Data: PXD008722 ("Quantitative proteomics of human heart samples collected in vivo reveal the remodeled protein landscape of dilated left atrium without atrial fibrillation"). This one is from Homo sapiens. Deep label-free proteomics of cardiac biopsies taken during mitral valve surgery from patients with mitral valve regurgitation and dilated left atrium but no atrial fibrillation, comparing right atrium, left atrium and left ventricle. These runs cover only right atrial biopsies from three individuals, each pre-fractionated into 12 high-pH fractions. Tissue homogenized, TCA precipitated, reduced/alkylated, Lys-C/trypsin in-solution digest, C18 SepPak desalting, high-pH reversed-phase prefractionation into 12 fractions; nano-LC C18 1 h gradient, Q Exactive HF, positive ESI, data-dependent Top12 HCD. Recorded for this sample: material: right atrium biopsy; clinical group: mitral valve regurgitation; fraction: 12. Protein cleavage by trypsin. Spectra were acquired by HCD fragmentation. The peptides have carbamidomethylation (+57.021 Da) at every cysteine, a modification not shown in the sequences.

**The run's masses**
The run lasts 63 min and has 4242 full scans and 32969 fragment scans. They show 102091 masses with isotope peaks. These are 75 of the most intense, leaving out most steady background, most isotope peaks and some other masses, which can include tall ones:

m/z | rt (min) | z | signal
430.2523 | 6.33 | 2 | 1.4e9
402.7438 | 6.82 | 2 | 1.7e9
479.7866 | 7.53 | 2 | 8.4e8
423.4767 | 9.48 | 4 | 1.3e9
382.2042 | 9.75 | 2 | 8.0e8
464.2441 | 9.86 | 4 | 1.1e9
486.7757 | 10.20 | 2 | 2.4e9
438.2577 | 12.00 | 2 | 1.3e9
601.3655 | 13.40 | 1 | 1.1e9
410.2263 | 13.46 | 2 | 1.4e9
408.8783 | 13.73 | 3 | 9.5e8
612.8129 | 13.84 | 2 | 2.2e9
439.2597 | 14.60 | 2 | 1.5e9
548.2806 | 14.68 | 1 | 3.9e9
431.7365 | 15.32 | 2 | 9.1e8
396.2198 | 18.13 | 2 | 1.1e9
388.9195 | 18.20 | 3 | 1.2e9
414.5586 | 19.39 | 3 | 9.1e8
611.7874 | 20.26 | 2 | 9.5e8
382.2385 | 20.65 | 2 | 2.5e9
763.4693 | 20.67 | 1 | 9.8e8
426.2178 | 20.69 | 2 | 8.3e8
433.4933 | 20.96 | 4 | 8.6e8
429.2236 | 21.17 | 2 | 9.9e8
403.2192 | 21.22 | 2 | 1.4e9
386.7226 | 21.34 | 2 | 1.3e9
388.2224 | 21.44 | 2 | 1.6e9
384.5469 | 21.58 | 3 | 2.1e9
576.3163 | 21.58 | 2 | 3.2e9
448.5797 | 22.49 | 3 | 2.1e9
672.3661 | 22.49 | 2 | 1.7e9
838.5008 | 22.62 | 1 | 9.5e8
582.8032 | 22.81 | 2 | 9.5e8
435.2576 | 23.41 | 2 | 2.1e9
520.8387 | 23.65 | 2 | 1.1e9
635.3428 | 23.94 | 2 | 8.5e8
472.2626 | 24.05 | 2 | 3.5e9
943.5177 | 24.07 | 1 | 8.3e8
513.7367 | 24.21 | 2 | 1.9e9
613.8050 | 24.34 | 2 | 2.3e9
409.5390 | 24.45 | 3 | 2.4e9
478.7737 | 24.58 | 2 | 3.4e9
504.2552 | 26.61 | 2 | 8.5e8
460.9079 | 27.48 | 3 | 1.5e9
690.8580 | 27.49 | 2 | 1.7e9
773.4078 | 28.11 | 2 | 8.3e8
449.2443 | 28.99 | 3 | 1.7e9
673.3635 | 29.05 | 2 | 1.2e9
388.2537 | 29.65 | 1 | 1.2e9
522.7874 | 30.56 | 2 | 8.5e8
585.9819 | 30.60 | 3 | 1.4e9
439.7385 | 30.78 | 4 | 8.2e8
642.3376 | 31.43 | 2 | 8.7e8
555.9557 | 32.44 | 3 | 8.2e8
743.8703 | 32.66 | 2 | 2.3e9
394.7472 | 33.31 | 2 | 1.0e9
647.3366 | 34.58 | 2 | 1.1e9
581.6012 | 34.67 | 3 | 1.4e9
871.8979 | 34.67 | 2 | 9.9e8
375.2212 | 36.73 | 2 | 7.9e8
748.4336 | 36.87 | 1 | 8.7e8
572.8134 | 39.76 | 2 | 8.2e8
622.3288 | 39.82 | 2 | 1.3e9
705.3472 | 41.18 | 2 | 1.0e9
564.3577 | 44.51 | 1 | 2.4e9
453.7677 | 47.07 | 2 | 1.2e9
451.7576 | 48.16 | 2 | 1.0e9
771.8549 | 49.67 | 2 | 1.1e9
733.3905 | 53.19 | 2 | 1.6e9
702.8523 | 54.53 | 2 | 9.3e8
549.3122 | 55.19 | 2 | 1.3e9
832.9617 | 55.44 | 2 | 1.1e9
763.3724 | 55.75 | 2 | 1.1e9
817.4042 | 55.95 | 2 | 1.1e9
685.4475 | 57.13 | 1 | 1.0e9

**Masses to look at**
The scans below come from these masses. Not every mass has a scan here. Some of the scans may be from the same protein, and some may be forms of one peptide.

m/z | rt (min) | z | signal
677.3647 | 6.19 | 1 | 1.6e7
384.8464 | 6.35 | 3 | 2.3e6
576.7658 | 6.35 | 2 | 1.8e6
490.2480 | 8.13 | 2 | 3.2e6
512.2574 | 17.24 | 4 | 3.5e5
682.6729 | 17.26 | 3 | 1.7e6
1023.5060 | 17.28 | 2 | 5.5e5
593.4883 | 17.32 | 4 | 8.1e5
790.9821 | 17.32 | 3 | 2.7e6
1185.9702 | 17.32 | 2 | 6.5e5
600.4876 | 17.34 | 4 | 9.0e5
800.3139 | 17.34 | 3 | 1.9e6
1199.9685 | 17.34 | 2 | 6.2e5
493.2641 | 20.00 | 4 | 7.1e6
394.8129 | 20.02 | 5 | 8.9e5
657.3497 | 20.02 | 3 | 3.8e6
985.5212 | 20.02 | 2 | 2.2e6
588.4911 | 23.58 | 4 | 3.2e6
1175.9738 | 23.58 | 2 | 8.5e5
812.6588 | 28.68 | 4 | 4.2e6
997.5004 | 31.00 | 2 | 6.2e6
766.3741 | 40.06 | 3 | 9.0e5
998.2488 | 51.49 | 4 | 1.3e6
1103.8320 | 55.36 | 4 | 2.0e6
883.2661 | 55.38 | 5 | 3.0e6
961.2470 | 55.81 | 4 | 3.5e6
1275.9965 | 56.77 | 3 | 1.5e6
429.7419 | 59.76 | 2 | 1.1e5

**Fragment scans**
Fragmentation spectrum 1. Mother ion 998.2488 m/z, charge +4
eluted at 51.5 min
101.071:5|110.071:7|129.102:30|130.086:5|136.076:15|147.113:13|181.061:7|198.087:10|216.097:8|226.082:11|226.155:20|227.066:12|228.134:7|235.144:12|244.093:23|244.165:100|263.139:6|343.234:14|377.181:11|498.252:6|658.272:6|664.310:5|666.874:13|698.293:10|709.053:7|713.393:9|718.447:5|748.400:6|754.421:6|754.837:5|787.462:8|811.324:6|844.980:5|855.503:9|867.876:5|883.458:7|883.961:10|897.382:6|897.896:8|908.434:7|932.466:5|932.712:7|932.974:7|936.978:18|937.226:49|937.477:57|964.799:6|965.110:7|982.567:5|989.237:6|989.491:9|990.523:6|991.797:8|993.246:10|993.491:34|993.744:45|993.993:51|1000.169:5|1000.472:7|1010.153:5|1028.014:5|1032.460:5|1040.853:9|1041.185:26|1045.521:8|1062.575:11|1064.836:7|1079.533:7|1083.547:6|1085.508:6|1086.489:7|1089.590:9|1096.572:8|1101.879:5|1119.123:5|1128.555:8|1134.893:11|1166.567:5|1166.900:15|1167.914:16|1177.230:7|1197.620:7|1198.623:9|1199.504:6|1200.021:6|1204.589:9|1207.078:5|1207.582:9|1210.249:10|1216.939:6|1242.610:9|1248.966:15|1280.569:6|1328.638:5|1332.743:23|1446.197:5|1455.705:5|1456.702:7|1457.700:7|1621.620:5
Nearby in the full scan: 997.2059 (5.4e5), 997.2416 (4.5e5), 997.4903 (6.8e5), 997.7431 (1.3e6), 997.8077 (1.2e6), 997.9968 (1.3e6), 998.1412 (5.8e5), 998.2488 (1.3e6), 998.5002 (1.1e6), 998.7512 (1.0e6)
Fragment assignments:
  147.113 y1 +K
  244.165 y2 +P
  343.234 y3 +V
  718.447 y6 +YLV
  855.503 y7 +H
  1332.743 y12
  666.874 y12^2
  787.462 y14^2 +IK
  844.980 y15^2 +D
  982.567 y17^2 +FK
  1062.575 y18^2 +C
  1119.123 y19^2 +I
  1045.521 y26^3
  1197.620 y30^3
  936.978 y32^4 +PG
  244.093 b2 +QD
  1280.569 b11
  1086.489 b18^2
  1328.638 b22^2
  1248.966 b32^3
  129.102 y1-H2O
  130.086 y1-NH3
  226.155 y2-H2O
  226.082 b2-H2O
  227.066 b2-NH3
  1621.620 b14-NH3
  811.324 b14-NH3^2
  867.876 b15-NH3^2
  1199.504 b20-NH3^2
  101.071 a1
  216.097 a2
  993.246 precursor-H2O^4
  993.491 precursor-NH3^4
  110.071 Imm-H
  136.076 Imm-Y
  937.226 y32^4 iso1
  937.477 y32^4 iso2
  993.744 precursor-NH3^4 iso1
  993.993 precursor-NH3^4 iso2
Proposed sequence: QDPGTELLHCENEDLICFKDIKPAATHHYLVVPK via the M+2 peak [0.75]; alternatively QDPGTELLHCEN[Deamidated]EDLICFKDIKPAATHHYLVVPK via the M+1 peak [0.15]
The extra dalton could be deamidation or an isotope peak.
From: Adenosine 5'-monophosphoramidase HINT3 (HINT3, Q9NQE9)

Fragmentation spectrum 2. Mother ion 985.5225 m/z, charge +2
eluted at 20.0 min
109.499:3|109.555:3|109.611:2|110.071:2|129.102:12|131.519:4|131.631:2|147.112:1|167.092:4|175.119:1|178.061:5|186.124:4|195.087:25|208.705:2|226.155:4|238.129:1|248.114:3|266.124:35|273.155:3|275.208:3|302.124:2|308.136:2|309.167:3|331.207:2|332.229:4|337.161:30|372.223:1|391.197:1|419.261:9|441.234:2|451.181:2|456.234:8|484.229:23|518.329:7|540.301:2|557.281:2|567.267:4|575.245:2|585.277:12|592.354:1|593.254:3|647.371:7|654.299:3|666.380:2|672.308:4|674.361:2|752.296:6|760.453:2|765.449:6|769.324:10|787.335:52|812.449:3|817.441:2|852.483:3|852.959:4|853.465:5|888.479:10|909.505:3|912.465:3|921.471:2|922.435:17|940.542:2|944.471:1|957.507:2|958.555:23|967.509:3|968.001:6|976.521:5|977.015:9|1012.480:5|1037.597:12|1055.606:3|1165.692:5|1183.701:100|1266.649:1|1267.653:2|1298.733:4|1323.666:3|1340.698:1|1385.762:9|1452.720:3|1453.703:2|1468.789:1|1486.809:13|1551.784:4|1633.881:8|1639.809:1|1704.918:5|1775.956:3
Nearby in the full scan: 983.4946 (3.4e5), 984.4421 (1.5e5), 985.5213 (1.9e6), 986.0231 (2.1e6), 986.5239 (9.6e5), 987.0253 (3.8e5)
Fragment assignments:
  147.112 y1 +K
  275.208 y2 +K
  332.229 y3 +G
  419.261 y4 +S
  518.329 y5 +V
  647.371 y6 +E
  760.453 y7 +I
  958.555 y9 +PT
  1183.701 y11 +PK
  592.354 y11^2
  1298.733 y12 +D
  1385.762 y13 +S
  1486.809 y14 +T
  1633.881 y15 +F
  817.441 y15^2
  1704.918 y16 +A
  852.959 y16^2
  1775.956 y17 +A
  888.479 y17^2
  195.087 b2 +GH
  266.124 b3 +A
  337.161 b4 +A
  484.229 b5 +F
  585.277 b6 +T
  672.308 b7 +S
  787.335 b8 +D
  1012.480 b10 +PK
  1323.666 b13 +PTI
  1452.720 b14 +E
  1551.784 b15 +V
  912.465 b18^2 +SGK
  129.102 y1-H2O
  940.542 y9-H2O
  1165.692 y11-H2O
  1468.789 y14-H2O
  248.114 b3-H2O
  567.267 b6-H2O
  654.299 b7-H2O
  769.324 b8-H2O
  167.092 a2
  238.129 a3
  309.167 a4
  456.234 a5
  557.281 a6
  976.521 precursor-H2O^2
  977.015 precursor-NH3^2
  186.124 internal-GK
  226.155 internal-PK
  273.155 internal-SGK
  372.223 internal-VSGK
  391.197 internal-AAFT
  441.234 internal-PTIE
  451.181 internal-FTSD
  540.301 internal-PTIEV
  666.380 internal-PKPTIE
  110.071 Imm-H
  853.465 y16^2 iso1
Proposed sequence: GHAAFTSDPKPTIEVSGKK [0.99]
From: Glutathione reductase, mitochondrial (GSR, P00390)

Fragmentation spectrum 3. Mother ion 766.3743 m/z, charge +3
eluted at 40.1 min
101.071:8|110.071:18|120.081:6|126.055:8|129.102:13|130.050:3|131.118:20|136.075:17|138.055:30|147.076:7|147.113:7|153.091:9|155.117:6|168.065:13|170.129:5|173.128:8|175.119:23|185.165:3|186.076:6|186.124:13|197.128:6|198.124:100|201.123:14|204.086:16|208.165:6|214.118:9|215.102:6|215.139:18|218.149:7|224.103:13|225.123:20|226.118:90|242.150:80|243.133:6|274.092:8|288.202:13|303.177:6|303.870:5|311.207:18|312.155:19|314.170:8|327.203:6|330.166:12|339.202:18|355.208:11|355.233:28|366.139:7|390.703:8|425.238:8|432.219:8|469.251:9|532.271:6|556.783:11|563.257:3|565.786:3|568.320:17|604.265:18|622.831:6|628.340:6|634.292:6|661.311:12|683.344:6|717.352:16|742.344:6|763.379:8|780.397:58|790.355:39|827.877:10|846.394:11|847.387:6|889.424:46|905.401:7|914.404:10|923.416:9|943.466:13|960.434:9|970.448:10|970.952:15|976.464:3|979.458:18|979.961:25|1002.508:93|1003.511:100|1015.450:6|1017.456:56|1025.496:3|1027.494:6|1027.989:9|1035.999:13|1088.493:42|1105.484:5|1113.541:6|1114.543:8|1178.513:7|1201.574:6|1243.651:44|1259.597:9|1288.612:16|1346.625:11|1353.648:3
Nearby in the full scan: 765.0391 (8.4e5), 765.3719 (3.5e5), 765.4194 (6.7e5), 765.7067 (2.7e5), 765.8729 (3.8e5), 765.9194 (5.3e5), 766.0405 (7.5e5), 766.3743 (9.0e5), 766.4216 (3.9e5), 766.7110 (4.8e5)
Fragment assignments: none made
Proposed sequence: unknown

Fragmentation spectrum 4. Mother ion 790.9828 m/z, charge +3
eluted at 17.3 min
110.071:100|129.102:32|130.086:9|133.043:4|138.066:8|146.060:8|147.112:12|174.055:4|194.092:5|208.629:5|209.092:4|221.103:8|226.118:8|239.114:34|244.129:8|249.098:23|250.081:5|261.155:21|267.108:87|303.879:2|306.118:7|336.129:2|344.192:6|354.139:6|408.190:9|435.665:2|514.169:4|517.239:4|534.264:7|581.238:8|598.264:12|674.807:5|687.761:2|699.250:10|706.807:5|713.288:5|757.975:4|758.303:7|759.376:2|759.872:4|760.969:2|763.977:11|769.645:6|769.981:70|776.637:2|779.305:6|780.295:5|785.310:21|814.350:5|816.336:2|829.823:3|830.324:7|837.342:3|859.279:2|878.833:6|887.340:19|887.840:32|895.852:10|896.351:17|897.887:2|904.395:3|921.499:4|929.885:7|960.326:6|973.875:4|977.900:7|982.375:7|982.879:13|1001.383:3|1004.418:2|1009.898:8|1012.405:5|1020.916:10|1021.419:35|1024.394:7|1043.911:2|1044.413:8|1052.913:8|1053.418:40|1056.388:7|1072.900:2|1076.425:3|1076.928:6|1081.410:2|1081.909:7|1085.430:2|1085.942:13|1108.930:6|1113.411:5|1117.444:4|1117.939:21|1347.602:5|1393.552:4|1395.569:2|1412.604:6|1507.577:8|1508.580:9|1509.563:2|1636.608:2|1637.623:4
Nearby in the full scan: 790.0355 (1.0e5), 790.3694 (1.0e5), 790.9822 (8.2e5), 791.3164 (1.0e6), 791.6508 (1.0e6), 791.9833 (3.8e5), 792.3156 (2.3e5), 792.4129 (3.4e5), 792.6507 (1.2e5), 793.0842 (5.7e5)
Fragment assignments:
  147.112 y1 +K
  261.155 y2 +N
  408.190 y3 +M[Oxidation]
  598.264 y4 +W[Trp->Kynurenin]
  713.288 y5 +D
  1052.913 y17^2
  1117.444 y18^2 +E
  267.108 b2 +HE
  354.139 b3 +S
  514.169 b4 +C
  699.250 b6 +GQ
  859.279 b7 +C
  960.326 b8 +T
  780.295 b13^2
  829.823 b14^2 +V
  887.340 b15^2 +D
  982.375 b16^2 +W[Trp->Kynurenin]
  129.102 y1-H2O
  130.086 y1-NH3
  244.129 y2-NH3
  344.192 y3-CH4SO
  534.264 y4-CH4SO
  581.238 y4-NH3
  1347.602 y11-CH4SO
  1020.916 y17-CH4SO^2
  1043.911 y17-H2O^2
  1108.930 y18-NH3^2
  249.098 b2-H2O
  336.129 b3-H2O
  878.833 b15-NH3^2
  239.114 a2
  769.645 precursor-CH4SO^3
  785.310 precursor-NH3^3
  110.071 Imm-H
  133.043 Imm-C(cam)
  887.840 b15^2 iso1
  982.879 b16^2 iso1
Proposed sequence: HESCGQCTPCREGVDW[Trp->Kynurenin]M[Oxidation]NK [0.90]
From: NADH dehydrogenase [ubiquinone] flavoprotein 1, mitochondrial (NDUFV1, P49821)

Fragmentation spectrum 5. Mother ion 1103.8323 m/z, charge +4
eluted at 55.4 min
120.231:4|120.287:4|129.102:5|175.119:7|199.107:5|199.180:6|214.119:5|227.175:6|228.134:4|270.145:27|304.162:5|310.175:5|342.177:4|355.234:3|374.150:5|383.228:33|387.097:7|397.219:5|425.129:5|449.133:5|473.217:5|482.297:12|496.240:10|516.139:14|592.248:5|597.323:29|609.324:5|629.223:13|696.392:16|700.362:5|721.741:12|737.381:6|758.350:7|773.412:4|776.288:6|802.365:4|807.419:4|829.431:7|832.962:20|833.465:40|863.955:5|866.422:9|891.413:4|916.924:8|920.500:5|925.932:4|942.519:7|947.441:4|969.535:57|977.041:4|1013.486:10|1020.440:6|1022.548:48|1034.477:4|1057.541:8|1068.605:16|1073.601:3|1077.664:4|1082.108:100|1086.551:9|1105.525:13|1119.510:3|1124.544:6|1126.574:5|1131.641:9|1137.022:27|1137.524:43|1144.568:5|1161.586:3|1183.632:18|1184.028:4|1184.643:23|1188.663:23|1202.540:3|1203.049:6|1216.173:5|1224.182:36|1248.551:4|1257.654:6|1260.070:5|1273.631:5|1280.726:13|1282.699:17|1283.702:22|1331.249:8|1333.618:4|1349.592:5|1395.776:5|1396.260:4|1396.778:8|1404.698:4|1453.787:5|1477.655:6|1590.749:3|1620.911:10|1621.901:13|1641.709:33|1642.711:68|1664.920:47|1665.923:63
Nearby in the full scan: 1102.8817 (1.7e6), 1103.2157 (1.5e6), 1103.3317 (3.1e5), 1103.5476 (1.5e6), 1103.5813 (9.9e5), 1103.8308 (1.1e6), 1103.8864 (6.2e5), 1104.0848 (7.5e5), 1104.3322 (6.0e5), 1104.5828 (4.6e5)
Fragment assignments:
  175.119 y1 +R
  304.162 y2 +E
  1086.551 y9
  807.419 y14^2
  863.955 y15^2 +L
  920.500 y16^2 +I
  977.041 y17^2 +L
  1082.108 y19^2 +PI
  721.741 y19^3
  1131.641 y20^2 +V
  1188.663 y21^2 +N
  1224.182 y22^2 +A
  1280.726 y23^2 +I
  1331.249 y24^2 +T
  1395.776 y25^2 +E
  227.175 b2 +LL
  829.431 b7
  942.519 b8 +L
  1057.541 b9 +D
  1144.568 b10 +S
  1257.654 b11 +L
  1404.698 b12 +M[Oxidation]
  925.932 b16^2
  1124.544 b20^2
  1073.601 y19-NH3^2
  802.365 b14-NH3^2
  916.924 b16-H2O^2
  199.180 a2
Proposed sequence: LLESKEELDSLM[Oxidation]TDETIANVPILILGNKIDRPEAISEER via the M+2 peak [0.99]
From: Small COPII coat GTPase SAR1B (SAR1B, Q9Y6B6)

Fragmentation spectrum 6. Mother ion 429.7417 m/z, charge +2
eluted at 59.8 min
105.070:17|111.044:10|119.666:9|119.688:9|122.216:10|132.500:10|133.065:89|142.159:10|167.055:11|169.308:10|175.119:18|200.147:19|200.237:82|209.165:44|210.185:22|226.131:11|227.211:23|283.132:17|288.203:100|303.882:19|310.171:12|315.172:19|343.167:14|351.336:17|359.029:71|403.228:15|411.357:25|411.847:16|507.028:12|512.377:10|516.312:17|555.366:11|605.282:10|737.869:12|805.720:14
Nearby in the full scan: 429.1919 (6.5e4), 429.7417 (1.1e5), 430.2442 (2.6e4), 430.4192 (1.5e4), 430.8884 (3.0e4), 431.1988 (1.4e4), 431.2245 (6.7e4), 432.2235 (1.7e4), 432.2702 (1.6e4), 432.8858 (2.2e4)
Fragment assignments: none made
Proposed sequence: unidentified

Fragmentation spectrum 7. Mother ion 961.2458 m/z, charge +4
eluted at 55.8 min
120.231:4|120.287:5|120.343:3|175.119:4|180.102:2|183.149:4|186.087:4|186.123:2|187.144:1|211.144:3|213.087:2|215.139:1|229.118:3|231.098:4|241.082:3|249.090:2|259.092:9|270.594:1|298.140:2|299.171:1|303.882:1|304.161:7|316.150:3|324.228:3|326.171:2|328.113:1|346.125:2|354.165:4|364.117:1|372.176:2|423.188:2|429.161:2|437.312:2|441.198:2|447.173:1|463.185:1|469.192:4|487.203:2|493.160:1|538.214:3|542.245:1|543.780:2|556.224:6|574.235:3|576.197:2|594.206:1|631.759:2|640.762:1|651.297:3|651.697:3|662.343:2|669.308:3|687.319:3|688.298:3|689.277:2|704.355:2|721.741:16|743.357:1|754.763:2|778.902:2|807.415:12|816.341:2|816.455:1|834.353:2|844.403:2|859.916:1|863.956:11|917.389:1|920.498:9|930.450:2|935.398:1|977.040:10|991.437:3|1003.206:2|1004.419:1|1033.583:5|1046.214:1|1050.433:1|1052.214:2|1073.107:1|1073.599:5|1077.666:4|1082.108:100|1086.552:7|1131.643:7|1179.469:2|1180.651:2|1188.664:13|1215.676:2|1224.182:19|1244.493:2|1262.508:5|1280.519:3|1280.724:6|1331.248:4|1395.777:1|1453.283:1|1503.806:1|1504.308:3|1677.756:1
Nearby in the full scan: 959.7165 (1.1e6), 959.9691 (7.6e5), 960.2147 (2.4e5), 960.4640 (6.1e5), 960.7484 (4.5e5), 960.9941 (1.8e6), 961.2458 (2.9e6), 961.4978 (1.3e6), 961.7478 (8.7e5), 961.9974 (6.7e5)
Fragment assignments:
  175.119 y1 +R
  304.161 y2 +E
  704.355 y6
  930.450 y8 +PE
  1086.552 y9 +R
  543.780 y9^2
  778.902 y13^2
  807.415 y14^2 +G
  863.956 y15^2 +L
  920.498 y16^2 +I
  977.040 y17^2 +L
  651.697 y17^3
  1033.583 y18^2 +I
  1082.108 y19^2 +P
  721.741 y19^3
  1131.643 y20^2 +V
  754.763 y20^3
  1188.664 y21^2 +N
  1224.182 y22^2 +A
  816.455 y22^3
  1280.724 y23^2 +I
  1331.248 y24^2 +T
  1395.777 y25^2 +E
  1453.283 y26^2 +D
  1503.806 y27^2 +T
  259.092 b2 +EE
  372.176 b3 +L
  487.203 b4 +D
  574.235 b5 +S
  687.319 b6 +L
  834.353 b7 +M[Oxidation]
  935.398 b8 +T
  1050.433 b9 +D
  1179.469 b10 +E
  1280.519 b11 +T
  1677.756 b15
  1046.214 b28^3
  1073.107 y19-H2O^2
  1073.599 y19-NH3^2
  1215.676 y22-NH3^2
  241.082 b2-H2O
  354.165 b3-H2O
  469.192 b4-H2O
  556.224 b5-H2O
  669.308 b6-H2O
  816.341 b7-H2O
  917.389 b8-H2O
  1262.508 b11-H2O
  231.098 a2
  183.149 internal-PI-CO
  186.087 internal-AN
  187.144 internal-TI-CO
  211.144 internal-PI
  215.139 internal-TI
  229.118 internal-LD
  249.090 internal-M[Oxidation]T
  298.140 internal-PEA
  299.171 internal-IAN
  316.150 internal-LDS
  324.228 internal-PIL
  328.113 internal-TDE-H2O
  346.125 internal-TDE
  364.117 internal-M[Oxidation]TD
  437.312 internal-PILI
  447.173 internal-TDET
  463.185 internal-DSLM[Oxidation]
  493.160 internal-M[Oxidation]TDE
  1504.308 y27^2 iso1
Proposed sequence: EELDSLM[Oxidation]TDETIANVPILILGNKIDRPEAISEER via the M+2 peak [0.99]
From: Small COPII coat GTPase SAR1B (SAR1B, Q9Y6B6)

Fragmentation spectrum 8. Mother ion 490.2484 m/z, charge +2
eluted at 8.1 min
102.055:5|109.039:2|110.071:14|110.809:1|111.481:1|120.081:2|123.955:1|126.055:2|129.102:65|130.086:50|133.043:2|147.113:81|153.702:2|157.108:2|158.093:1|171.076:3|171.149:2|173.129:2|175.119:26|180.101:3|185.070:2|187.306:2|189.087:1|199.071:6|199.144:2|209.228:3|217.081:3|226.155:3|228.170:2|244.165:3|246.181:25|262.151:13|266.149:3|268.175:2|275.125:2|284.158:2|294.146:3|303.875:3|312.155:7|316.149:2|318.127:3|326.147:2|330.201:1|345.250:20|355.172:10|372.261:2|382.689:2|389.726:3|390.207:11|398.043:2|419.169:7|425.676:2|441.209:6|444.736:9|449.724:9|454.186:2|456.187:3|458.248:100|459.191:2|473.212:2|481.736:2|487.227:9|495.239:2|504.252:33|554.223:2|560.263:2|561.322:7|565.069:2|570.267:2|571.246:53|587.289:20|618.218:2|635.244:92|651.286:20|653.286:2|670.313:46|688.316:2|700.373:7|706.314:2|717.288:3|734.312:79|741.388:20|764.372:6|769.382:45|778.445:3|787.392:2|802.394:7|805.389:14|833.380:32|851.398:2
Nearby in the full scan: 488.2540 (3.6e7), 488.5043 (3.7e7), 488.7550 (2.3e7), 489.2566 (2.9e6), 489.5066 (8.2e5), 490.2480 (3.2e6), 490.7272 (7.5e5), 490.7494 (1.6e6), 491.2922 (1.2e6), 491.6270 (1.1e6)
Fragment assignments:
  147.113 y1 +K
  246.181 y2 +V
  345.250 y3 +V
  561.322 y5 +TD
  419.169 b3 +RM[Oxidation]D
  635.244 b5 +TD
  318.127 b5^2
  734.312 b6 +V
  833.380 b7 +V
  129.102 y1-H2O
  130.086 y1-NH3
  228.170 y2-H2O
  355.172 b3-CH4SO
  571.246 b5-CH4SO
  618.218 b5-NH3
  670.313 b6-CH4SO
  717.288 b6-NH3
  769.382 b7-CH4SO
  706.314 a6
  805.389 a7
  458.248 precursor-CH4SO^2
  481.736 precursor-NH3^2
  316.149 internal-TDV
Proposed sequence: RM[Oxidation]DTDVVK [0.95]
From: Ubiquitin-conjugating enzyme E2 H (UBE2H, P62256)

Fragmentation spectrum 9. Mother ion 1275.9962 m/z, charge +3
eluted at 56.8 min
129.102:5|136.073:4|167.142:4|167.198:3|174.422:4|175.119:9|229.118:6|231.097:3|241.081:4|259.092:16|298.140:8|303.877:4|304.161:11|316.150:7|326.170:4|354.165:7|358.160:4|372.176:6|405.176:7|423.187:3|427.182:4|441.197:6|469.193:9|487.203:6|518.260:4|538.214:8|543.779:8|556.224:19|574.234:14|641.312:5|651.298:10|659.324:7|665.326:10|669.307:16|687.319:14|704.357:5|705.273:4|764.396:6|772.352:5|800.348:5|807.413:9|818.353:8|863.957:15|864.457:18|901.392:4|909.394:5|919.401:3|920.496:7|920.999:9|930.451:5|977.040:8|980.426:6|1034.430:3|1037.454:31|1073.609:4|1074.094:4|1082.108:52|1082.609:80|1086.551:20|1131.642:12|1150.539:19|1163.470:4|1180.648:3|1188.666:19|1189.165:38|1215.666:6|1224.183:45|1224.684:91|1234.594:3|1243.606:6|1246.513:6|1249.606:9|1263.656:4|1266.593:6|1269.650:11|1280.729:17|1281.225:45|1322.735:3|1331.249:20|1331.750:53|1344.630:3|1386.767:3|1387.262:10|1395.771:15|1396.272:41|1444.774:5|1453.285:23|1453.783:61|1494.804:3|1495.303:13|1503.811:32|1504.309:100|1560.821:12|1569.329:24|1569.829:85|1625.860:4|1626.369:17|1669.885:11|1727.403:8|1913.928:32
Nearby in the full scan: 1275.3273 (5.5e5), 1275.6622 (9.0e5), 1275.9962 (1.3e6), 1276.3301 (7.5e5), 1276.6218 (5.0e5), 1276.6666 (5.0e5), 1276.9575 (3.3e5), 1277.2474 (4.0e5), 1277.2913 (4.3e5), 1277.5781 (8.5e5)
Fragment assignments:
  175.119 y1 +R
  304.161 y2 +E
  704.357 y6
  930.451 y8 +PE
  1086.551 y9 +R
  543.779 y9^2
  807.413 y14^2
  863.957 y15^2 +L
  920.496 y16^2 +I
  977.040 y17^2 +L
  1082.108 y19^2 +PI
  1131.642 y20^2 +V
  1188.666 y21^2 +N
  1224.183 y22^2 +A
  1280.729 y23^2 +I
  1331.249 y24^2 +T
  1395.771 y25^2 +E
  1453.285 y26^2 +D
  1503.811 y27^2 +T
  1569.329 y28^2 +M
  1625.860 y29^2 +L
  259.092 b2 +EE
  372.176 b3 +L
  487.203 b4 +D
  574.234 b5 +S
  687.319 b6 +L
  818.353 b7 +M
  919.401 b8 +T
  1034.430 b9 +D
  1163.470 b10 +E
  1560.821 b28^2
  1215.666 y22-NH3^2
  1322.735 y24-NH3^2
  1386.767 y25-H2O^2
  1387.262 y25-NH3^2
  1444.774 y26-NH3^2
  1494.804 y27-H2O^2
  1495.303 y27-NH3^2
  241.081 b2-H2O
  354.165 b3-H2O
  469.193 b4-H2O
  556.224 b5-H2O
  669.307 b6-H2O
  800.348 b7-H2O
  901.392 b8-H2O
  1246.513 b11-H2O
  231.097 a2
  659.324 a6
  1269.650 precursor-NH3^3
  298.140 internal-PEA
  316.150 internal-LDS
  358.160 internal-ELD
  864.457 y15^2 iso1
  920.999 y16^2 iso1
  1082.609 y19^2 iso1
  1189.165 y21^2 iso1
  1224.684 y22^2 iso1
  1281.225 y23^2 iso1
  1331.750 y24^2 iso1
  1396.272 y25^2 iso1
  1453.783 y26^2 iso1
  1504.309 y27^2 iso1
  1569.829 y28^2 iso1
  1626.369 y29^2 iso1
Proposed sequence: EELDSLMTDETIANVPILILGNKIDRPEAISEER via the M+2 peak [0.98]
From: Small COPII coat GTPase SAR1B (SAR1B, Q9Y6B6)

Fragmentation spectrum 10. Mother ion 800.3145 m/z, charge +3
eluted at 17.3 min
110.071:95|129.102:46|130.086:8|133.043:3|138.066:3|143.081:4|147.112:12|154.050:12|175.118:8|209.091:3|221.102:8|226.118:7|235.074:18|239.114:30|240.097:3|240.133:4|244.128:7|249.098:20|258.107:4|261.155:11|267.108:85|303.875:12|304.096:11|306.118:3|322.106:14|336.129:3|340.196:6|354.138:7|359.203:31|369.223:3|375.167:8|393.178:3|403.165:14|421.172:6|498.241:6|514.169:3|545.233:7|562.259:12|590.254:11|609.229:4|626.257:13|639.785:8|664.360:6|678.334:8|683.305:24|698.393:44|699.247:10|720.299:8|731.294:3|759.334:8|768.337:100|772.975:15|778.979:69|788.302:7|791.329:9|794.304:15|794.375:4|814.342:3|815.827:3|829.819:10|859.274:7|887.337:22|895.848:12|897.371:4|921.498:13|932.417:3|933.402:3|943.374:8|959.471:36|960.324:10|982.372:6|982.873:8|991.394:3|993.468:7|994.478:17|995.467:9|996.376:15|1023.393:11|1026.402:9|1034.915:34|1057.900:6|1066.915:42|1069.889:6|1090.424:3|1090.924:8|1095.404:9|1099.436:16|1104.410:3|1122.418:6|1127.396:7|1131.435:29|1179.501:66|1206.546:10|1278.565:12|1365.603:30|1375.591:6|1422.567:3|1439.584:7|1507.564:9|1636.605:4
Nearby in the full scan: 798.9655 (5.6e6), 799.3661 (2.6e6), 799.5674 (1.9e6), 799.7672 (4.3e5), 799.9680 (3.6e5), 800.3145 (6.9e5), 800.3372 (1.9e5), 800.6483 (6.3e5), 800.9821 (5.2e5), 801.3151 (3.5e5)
Against scan 4, the neutral mass is about 28.00 Da heavier. Shared peaks include scan 4's b4, b6, b7, b8, b14^2, b15^2, y1 and y2. Shifted by that mass, divided by the ion's charge: that scan's b16^2 to 996.376, y4 to 626.257, y17^2 to 1066.915, y18^2 to 1131.435.
Fragment assignments:
  147.112 y1 +K
  261.155 y2 +N
  626.257 y4 +W[Dioxidation]M[Oxidation]
  897.371 y7 +GVD
  1026.402 y8 +E
  1439.584 y11 +PCR
  720.299 y11^2
  943.374 y15^2
  1023.393 y16^2 +C
  1066.915 y17^2 +S
  1131.435 y18^2 +E
  267.108 b2 +HE
  354.138 b3 +S
  514.169 b4 +C
  699.247 b6 +GQ
  859.274 b7 +C
  960.324 b8 +T
  829.819 b14^2
  887.337 b15^2 +D
  996.376 b16^2 +W[Dioxidation]
  1069.889 b17^2 +M[Oxidation]
  129.102 y1-H2O
  130.086 y1-NH3
  244.128 y2-NH3
  562.259 y4-CH4SO
  609.229 y4-NH3
  1375.591 y11-CH4SO
  1422.567 y11-NH3
  991.394 y16-CH4SO^2
  1034.915 y17-CH4SO^2
  1057.900 y17-H2O^2
  1099.436 y18-CH4SO^2
  1122.418 y18-H2O^2
  249.098 b2-H2O
  336.129 b3-H2O
  239.114 a2
  778.979 precursor-CH4SO^3
  794.304 precursor-H2O^3
  110.071 Imm-H
  133.043 Imm-C(cam)
Proposed sequence: HESCGQCTPCREGVDW[Dioxidation]M[Oxidation]NK [0.90]
From: NADH dehydrogenase [ubiquinone] flavoprotein 1, mitochondrial (NDUFV1, P49821)

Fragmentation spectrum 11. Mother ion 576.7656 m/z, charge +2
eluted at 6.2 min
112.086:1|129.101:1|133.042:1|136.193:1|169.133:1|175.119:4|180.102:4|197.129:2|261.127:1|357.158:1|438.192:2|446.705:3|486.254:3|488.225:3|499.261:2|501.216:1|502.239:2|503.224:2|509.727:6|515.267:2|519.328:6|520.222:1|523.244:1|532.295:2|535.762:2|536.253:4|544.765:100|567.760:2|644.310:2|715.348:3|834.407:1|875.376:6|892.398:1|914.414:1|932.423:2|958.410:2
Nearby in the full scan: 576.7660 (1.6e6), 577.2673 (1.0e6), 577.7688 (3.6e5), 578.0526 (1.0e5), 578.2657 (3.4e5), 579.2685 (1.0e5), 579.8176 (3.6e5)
Fragment assignments:
  175.119 y1 +R
  532.295 y4 +SNR
  892.398 y7 +CAE
  446.705 y7^2
  520.222 y8^2 +M[Oxidation]
  261.127 b2 +LM[Oxidation]
  515.267 y4-NH3
  644.310 y5-NH3
  715.348 y6-NH3
  875.376 y7-NH3
  438.192 y7-NH3^2
  488.225 y8-CH4SO^2
  197.129 b2-CH4SO
  357.158 b3-CH4SO
  914.414 b8-CH4SO
  544.765 precursor-CH4SO^2
  567.760 precursor-H2O^2
  112.086 Imm-R-NH3
  133.042 Imm-C(cam)
Proposed sequence: LM[Oxidation]CAESNRR [0.99]
From: Complement factor D (CFD, P00746)

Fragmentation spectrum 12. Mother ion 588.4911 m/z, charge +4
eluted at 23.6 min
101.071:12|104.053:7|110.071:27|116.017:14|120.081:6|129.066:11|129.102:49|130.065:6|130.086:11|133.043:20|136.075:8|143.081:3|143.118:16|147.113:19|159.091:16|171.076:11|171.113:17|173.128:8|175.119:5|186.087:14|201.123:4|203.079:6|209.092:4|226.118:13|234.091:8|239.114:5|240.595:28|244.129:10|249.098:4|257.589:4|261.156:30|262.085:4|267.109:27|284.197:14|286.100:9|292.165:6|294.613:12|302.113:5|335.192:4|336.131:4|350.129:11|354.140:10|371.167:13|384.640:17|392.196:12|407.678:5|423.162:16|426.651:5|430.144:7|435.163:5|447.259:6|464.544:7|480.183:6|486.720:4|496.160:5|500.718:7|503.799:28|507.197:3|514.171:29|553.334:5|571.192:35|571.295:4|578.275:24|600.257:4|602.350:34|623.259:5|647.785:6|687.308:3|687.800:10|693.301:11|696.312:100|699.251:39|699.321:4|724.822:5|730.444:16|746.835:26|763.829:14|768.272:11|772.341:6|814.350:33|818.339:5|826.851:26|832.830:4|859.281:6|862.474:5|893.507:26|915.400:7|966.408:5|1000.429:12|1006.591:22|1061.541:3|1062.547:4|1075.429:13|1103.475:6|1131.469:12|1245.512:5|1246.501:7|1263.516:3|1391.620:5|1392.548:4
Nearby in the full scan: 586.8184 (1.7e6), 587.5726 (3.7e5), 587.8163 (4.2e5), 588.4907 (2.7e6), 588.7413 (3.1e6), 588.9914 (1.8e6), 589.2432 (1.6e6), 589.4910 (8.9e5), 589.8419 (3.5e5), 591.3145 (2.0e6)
Compared with scan 4, the neutral mass is about 19.99 Da lighter. Recurring here: that scan's b2, b3, b4, b6, b7, y1 and y2. Moved by the same mass: scan 4's y4 to 578.275, y5 to 693.301.
Fragment assignments:
  147.113 y1 +K
  261.156 y2 +N
  392.196 y3 +M
  578.275 y4 +W
  693.301 y5 +D
  647.785 y10^2
  1391.620 y11 +P
  696.312 y11^2
  464.544 y11^3
  746.835 y12^2 +T
  826.851 y13^2 +C
  267.109 b2 +HE
  354.140 b3 +S
  514.171 b4 +C
  257.589 b4^2
  571.192 b5 +G
  286.100 b5^2
  699.251 b6 +Q
  350.129 b6^2
  859.281 b7 +C
  430.144 b7^2
  129.102 y1-H2O
  130.086 y1-NH3
  244.129 y2-NH3
  687.308 y11-H2O^2
  687.800 y11-NH3^2
  818.339 y13-NH3^2
  249.098 b2-H2O
  336.131 b3-H2O
  496.160 b4-H2O
  239.114 a2
  186.087 internal-GQ
  234.091 internal-CT-CO
  262.085 internal-CT
  302.113 internal-DW
  600.257 internal-PCREG
  699.321 internal-PCREGV
  101.071 Imm-Q
  104.053 Imm-M
  110.071 Imm-H
  133.043 Imm-C(cam)
  159.091 Imm-W
Proposed sequence: HESCGQCTPCREGVDWMNK [0.99]
From: NADH dehydrogenase [ubiquinone] flavoprotein 1, mitochondrial (NDUFV1, P49821)

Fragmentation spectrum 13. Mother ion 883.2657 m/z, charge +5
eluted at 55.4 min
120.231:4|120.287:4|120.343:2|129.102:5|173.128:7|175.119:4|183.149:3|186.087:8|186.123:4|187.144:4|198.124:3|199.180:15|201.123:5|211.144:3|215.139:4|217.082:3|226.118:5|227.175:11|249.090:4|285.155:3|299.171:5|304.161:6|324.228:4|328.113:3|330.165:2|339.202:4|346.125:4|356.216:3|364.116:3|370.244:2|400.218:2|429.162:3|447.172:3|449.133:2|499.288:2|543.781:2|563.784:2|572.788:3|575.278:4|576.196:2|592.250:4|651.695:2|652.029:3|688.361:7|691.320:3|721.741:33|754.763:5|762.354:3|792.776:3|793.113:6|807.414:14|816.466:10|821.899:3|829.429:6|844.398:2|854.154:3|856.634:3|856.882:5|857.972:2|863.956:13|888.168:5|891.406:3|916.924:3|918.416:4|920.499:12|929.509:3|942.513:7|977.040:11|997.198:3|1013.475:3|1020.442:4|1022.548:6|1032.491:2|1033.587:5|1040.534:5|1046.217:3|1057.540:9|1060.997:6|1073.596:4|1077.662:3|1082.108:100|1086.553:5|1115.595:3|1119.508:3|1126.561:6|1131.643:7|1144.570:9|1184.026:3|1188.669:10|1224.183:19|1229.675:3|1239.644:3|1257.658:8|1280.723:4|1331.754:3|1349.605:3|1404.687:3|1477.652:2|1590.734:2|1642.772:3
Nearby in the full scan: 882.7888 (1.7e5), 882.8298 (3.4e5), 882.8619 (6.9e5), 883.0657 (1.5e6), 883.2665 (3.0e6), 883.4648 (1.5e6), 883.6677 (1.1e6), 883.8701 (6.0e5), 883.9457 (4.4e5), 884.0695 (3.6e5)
Fragment assignments:
  175.119 y1 +R
  304.161 y2 +E
  1086.553 y9
  543.781 y9^2
  807.414 y14^2
  863.956 y15^2 +L
  920.499 y16^2 +I
  977.040 y17^2 +L
  651.695 y17^3
  1033.587 y18^2 +I
  1082.108 y19^2 +P
  721.741 y19^3
  1131.643 y20^2 +V
  754.763 y20^3
  1188.669 y21^2 +N
  792.776 y21^3
  1224.183 y22^2 +A
  1280.723 y23^2 +I
  854.154 y23^3
  227.175 b2 +LL
  356.216 b3 +E
  829.429 b7
  942.513 b8 +L
  1057.540 b9 +D
  1144.570 b10 +S
  572.788 b10^2
  1257.658 b11 +L
  1404.687 b12 +M[Oxidation]
  1073.596 y19-NH3^2
  1126.561 b10-H2O
  563.784 b10-H2O^2
  1239.644 b11-H2O
  916.924 b16-H2O^2
  199.180 a2
  173.128 internal-SL-CO
  183.149 internal-PI-CO
  186.087 internal-AN
  187.144 internal-TI-CO
  201.123 internal-SL
  211.144 internal-PI
  215.139 internal-TI
  217.082 internal-ES
  249.090 internal-M[Oxidation]T
  285.155 internal-ANV
  299.171 internal-IAN
  324.228 internal-PIL
  328.113 internal-TDE-H2O
  330.165 internal-LES
  346.125 internal-TDE
  364.116 internal-M[Oxidation]TD
  400.218 internal-TIAN
  447.172 internal-TDET
  652.029 y17^3 iso1
  793.113 y21^3 iso1
Proposed sequence: LLESKEELDSLM[Oxidation]TDETIANVPILILGNKIDRPEAISEER via the M+2 peak [0.99]
From: Small COPII coat GTPase SAR1B (SAR1B, Q9Y6B6)

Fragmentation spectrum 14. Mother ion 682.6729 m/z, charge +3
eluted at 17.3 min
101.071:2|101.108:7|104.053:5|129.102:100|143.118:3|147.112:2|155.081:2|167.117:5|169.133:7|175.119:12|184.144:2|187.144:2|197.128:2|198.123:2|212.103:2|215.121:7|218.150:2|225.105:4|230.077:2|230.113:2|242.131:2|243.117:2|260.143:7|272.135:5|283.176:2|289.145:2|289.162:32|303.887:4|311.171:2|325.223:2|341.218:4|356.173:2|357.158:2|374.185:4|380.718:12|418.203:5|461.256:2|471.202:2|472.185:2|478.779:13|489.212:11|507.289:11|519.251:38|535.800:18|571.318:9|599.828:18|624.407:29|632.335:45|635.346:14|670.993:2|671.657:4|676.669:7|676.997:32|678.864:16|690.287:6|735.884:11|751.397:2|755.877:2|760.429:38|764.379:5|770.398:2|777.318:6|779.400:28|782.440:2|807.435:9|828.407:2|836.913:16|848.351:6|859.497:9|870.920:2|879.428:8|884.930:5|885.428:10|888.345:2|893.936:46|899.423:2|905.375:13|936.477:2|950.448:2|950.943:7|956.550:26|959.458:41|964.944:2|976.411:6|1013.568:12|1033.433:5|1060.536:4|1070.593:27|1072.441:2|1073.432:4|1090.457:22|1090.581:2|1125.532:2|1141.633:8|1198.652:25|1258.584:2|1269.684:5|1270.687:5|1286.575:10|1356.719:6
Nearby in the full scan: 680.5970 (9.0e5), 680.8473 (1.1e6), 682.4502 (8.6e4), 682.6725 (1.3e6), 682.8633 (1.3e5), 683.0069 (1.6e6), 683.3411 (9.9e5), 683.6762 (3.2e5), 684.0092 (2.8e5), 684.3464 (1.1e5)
Fragment assignments:
  175.119 y1 +R
  289.162 y2 +N
  418.203 y3 +E
  519.251 y4 +T
  632.335 y5 +I
  760.429 y6 +K
  380.718 y6^2
  859.497 y7 +V
  956.550 y8 +P
  478.779 y8^2
  1013.568 y9 +G
  507.289 y9^2
  1070.593 y10 +G
  535.800 y10^2
  1141.633 y11 +A
  571.318 y11^2
  1198.652 y12 +G
  599.828 y12^2
  1269.684 y13 +A
  635.346 y13^2
  1356.719 y14 +S
  678.864 y14^2
  735.884 y15^2 +N
  779.400 y16^2 +S
  836.913 y17^2 +D
  893.936 y18^2 +N
  959.458 y19^2 +M
  260.143 b2 +KM
  374.185 b3 +N
  489.212 b4 +D
  690.287 b6 +SN
  777.318 b7 +S
  848.351 b8 +A
  905.375 b9 +G
  976.411 b10 +A
  1033.433 b11 +G
  1090.457 b12 +G
  1286.575 b14 +PV
  764.379 b16^2 +KI
  879.428 b18^2 +TE
  272.135 y2-NH3
  770.398 y16-H2O^2
  828.407 y17-NH3^2
  884.930 y18-H2O^2
  885.428 y18-NH3^2
  950.448 y19-H2O^2
  950.943 y19-NH3^2
  242.131 b2-H2O
  243.117 b2-NH3
  356.173 b3-H2O
  357.158 b3-NH3
  471.202 b4-H2O
  472.185 b4-NH3
  888.345 b9-NH3
  1072.441 b12-H2O
  1073.432 b12-NH3
  870.920 b18-NH3^2
  101.108 a1
  1258.584 a14
  676.669 precursor-H2O^3
  676.997 precursor-NH3^3
  155.081 internal-GP
  169.133 internal-PV-CO
  197.128 internal-PV
  212.103 internal-GGP
  230.077 internal-ND
  311.171 internal-GGPV
  325.223 internal-PVK
  104.053 Imm-M
  1270.687 y13 iso1
Proposed sequence: KMNDSNSAGAGGPVKITENR [0.99]
From: Ras-related protein Rab-8B (RAB8B, Q92930)

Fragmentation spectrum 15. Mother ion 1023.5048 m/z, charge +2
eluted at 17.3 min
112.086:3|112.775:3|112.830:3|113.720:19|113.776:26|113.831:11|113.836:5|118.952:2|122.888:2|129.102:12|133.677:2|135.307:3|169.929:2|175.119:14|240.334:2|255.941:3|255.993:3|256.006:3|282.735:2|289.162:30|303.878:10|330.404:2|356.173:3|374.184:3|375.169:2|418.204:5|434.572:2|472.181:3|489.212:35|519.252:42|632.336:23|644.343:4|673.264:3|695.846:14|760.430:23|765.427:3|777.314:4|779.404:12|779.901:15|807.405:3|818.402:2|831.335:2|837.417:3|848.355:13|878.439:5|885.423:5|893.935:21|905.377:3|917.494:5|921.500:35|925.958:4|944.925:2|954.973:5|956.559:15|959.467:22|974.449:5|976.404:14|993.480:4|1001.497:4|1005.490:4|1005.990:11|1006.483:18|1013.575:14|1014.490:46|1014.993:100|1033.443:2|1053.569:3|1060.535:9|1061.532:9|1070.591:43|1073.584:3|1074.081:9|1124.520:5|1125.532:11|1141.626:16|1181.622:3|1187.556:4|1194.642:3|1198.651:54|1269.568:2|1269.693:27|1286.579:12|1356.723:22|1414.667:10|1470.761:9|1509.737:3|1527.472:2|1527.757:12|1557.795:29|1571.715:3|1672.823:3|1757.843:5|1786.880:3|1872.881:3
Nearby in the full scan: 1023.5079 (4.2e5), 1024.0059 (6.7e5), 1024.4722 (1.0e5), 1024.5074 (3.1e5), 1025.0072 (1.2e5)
The same neutral mass as scan 14, at another charge and at about the same time. Recurring here: scan 14's y10, y11, y12, y13, y14, y16^2, y18^2 and y19^2.
Fragment assignments:
  175.119 y1 +R
  289.162 y2 +N
  418.204 y3 +E
  519.252 y4 +T
  632.336 y5 +I
  760.430 y6 +K
  956.559 y8 +PV
  1013.575 y9 +G
  1070.591 y10 +G
  1141.626 y11 +A
  1198.651 y12 +G
  1269.693 y13 +A
  1356.723 y14 +S
  1470.761 y15 +N
  1557.795 y16 +S
  779.404 y16^2
  1672.823 y17 +D
  1786.880 y18 +N
  893.935 y18^2
  959.467 y19^2 +M
  374.184 b3 +KMN
  489.212 b4 +D
  777.314 b7 +SNS
  848.355 b8 +A
  905.377 b9 +G
  976.404 b10 +A
  1033.443 b11 +G
  1286.579 b14 +GPV
  1414.667 b15 +K
  1527.757 b16 +I
  1757.843 b18 +TE
  1053.569 y10-NH3
  1181.622 y12-NH3
  885.423 y18-NH3^2
  356.173 b3-H2O
  472.181 b4-NH3
  673.264 b6-NH3
  831.335 b8-NH3
  1509.737 b16-H2O
  1014.490 precursor-H2O^2
  1014.993 precursor-NH3^2
  112.086 Imm-R-NH3
  779.901 y16^2 iso1
Proposed sequence: KMNDSNSAGAGGPVKITENR [0.99]
From: Ras-related protein Rab-8B (RAB8B, Q92930)

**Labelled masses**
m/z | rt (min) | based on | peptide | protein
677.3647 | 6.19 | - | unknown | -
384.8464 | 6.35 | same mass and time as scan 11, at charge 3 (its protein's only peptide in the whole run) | LM[Oxidation]CAESNRR | CFD (rests on one peptide)
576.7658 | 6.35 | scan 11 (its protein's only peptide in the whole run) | LM[Oxidation]CAESNRR | CFD (rests on one peptide)
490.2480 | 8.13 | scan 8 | RM[Oxidation]DTDVVK | UBE2H
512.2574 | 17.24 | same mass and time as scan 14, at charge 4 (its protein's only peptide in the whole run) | KMNDSNSAGAGGPVKITENR | RAB8B (rests on one peptide)
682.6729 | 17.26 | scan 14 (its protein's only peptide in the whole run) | KMNDSNSAGAGGPVKITENR | RAB8B (rests on one peptide)
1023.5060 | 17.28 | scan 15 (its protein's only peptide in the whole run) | KMNDSNSAGAGGPVKITENR | RAB8B (rests on one peptide)
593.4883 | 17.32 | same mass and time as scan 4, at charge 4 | HESCGQCTPCREGVDW[Trp->Kynurenin]M[Oxidation]NK | NDUFV1
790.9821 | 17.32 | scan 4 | HESCGQCTPCREGVDW[Trp->Kynurenin]M[Oxidation]NK | NDUFV1
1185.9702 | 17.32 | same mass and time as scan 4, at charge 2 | HESCGQCTPCREGVDW[Trp->Kynurenin]M[Oxidation]NK | NDUFV1
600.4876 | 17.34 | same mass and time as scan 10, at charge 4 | HESCGQCTPCREGVDW[Dioxidation]M[Oxidation]NK | NDUFV1
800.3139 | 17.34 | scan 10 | HESCGQCTPCREGVDW[Dioxidation]M[Oxidation]NK | NDUFV1
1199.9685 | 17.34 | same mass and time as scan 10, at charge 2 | HESCGQCTPCREGVDW[Dioxidation]M[Oxidation]NK | NDUFV1
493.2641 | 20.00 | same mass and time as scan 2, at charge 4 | GHAAFTSDPKPTIEVSGKK | GSR
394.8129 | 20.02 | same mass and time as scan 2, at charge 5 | GHAAFTSDPKPTIEVSGKK | GSR
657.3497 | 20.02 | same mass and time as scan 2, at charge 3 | GHAAFTSDPKPTIEVSGKK | GSR
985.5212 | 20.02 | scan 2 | GHAAFTSDPKPTIEVSGKK | GSR
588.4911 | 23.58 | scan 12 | HESCGQCTPCREGVDWMNK | NDUFV1
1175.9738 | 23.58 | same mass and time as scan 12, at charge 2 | HESCGQCTPCREGVDWMNK | NDUFV1
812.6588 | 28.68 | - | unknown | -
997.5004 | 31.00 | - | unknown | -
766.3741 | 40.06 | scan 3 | unknown | -
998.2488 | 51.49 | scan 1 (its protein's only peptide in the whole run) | QDPGTELLHCENEDLICFKDIKPAATHHYLVVPK via the M+2 peak (uncertain) | HINT3 (rests on one peptide)
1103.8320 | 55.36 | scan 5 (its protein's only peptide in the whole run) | LLESKEELDSLM[Oxidation]TDETIANVPILILGNKIDRPEAISEER via the M+2 peak | SAR1B (rests on one peptide)
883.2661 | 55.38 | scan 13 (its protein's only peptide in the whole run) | LLESKEELDSLM[Oxidation]TDETIANVPILILGNKIDRPEAISEER via the M+2 peak | SAR1B (rests on one peptide)
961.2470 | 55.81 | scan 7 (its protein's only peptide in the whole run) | EELDSLM[Oxidation]TDETIANVPILILGNKIDRPEAISEER via the M+2 peak | SAR1B (rests on one peptide)
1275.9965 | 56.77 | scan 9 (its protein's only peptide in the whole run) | EELDSLMTDETIANVPILILGNKIDRPEAISEER via the M+2 peak | SAR1B (rests on one peptide)
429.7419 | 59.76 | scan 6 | unknown | -

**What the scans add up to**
- Scans 5, 7, 9 and 13: 2 peptides of Small COPII coat GTPase SAR1B (SAR1B, Q9Y6B6). These scans cover residues 108-146 of its 198 residues.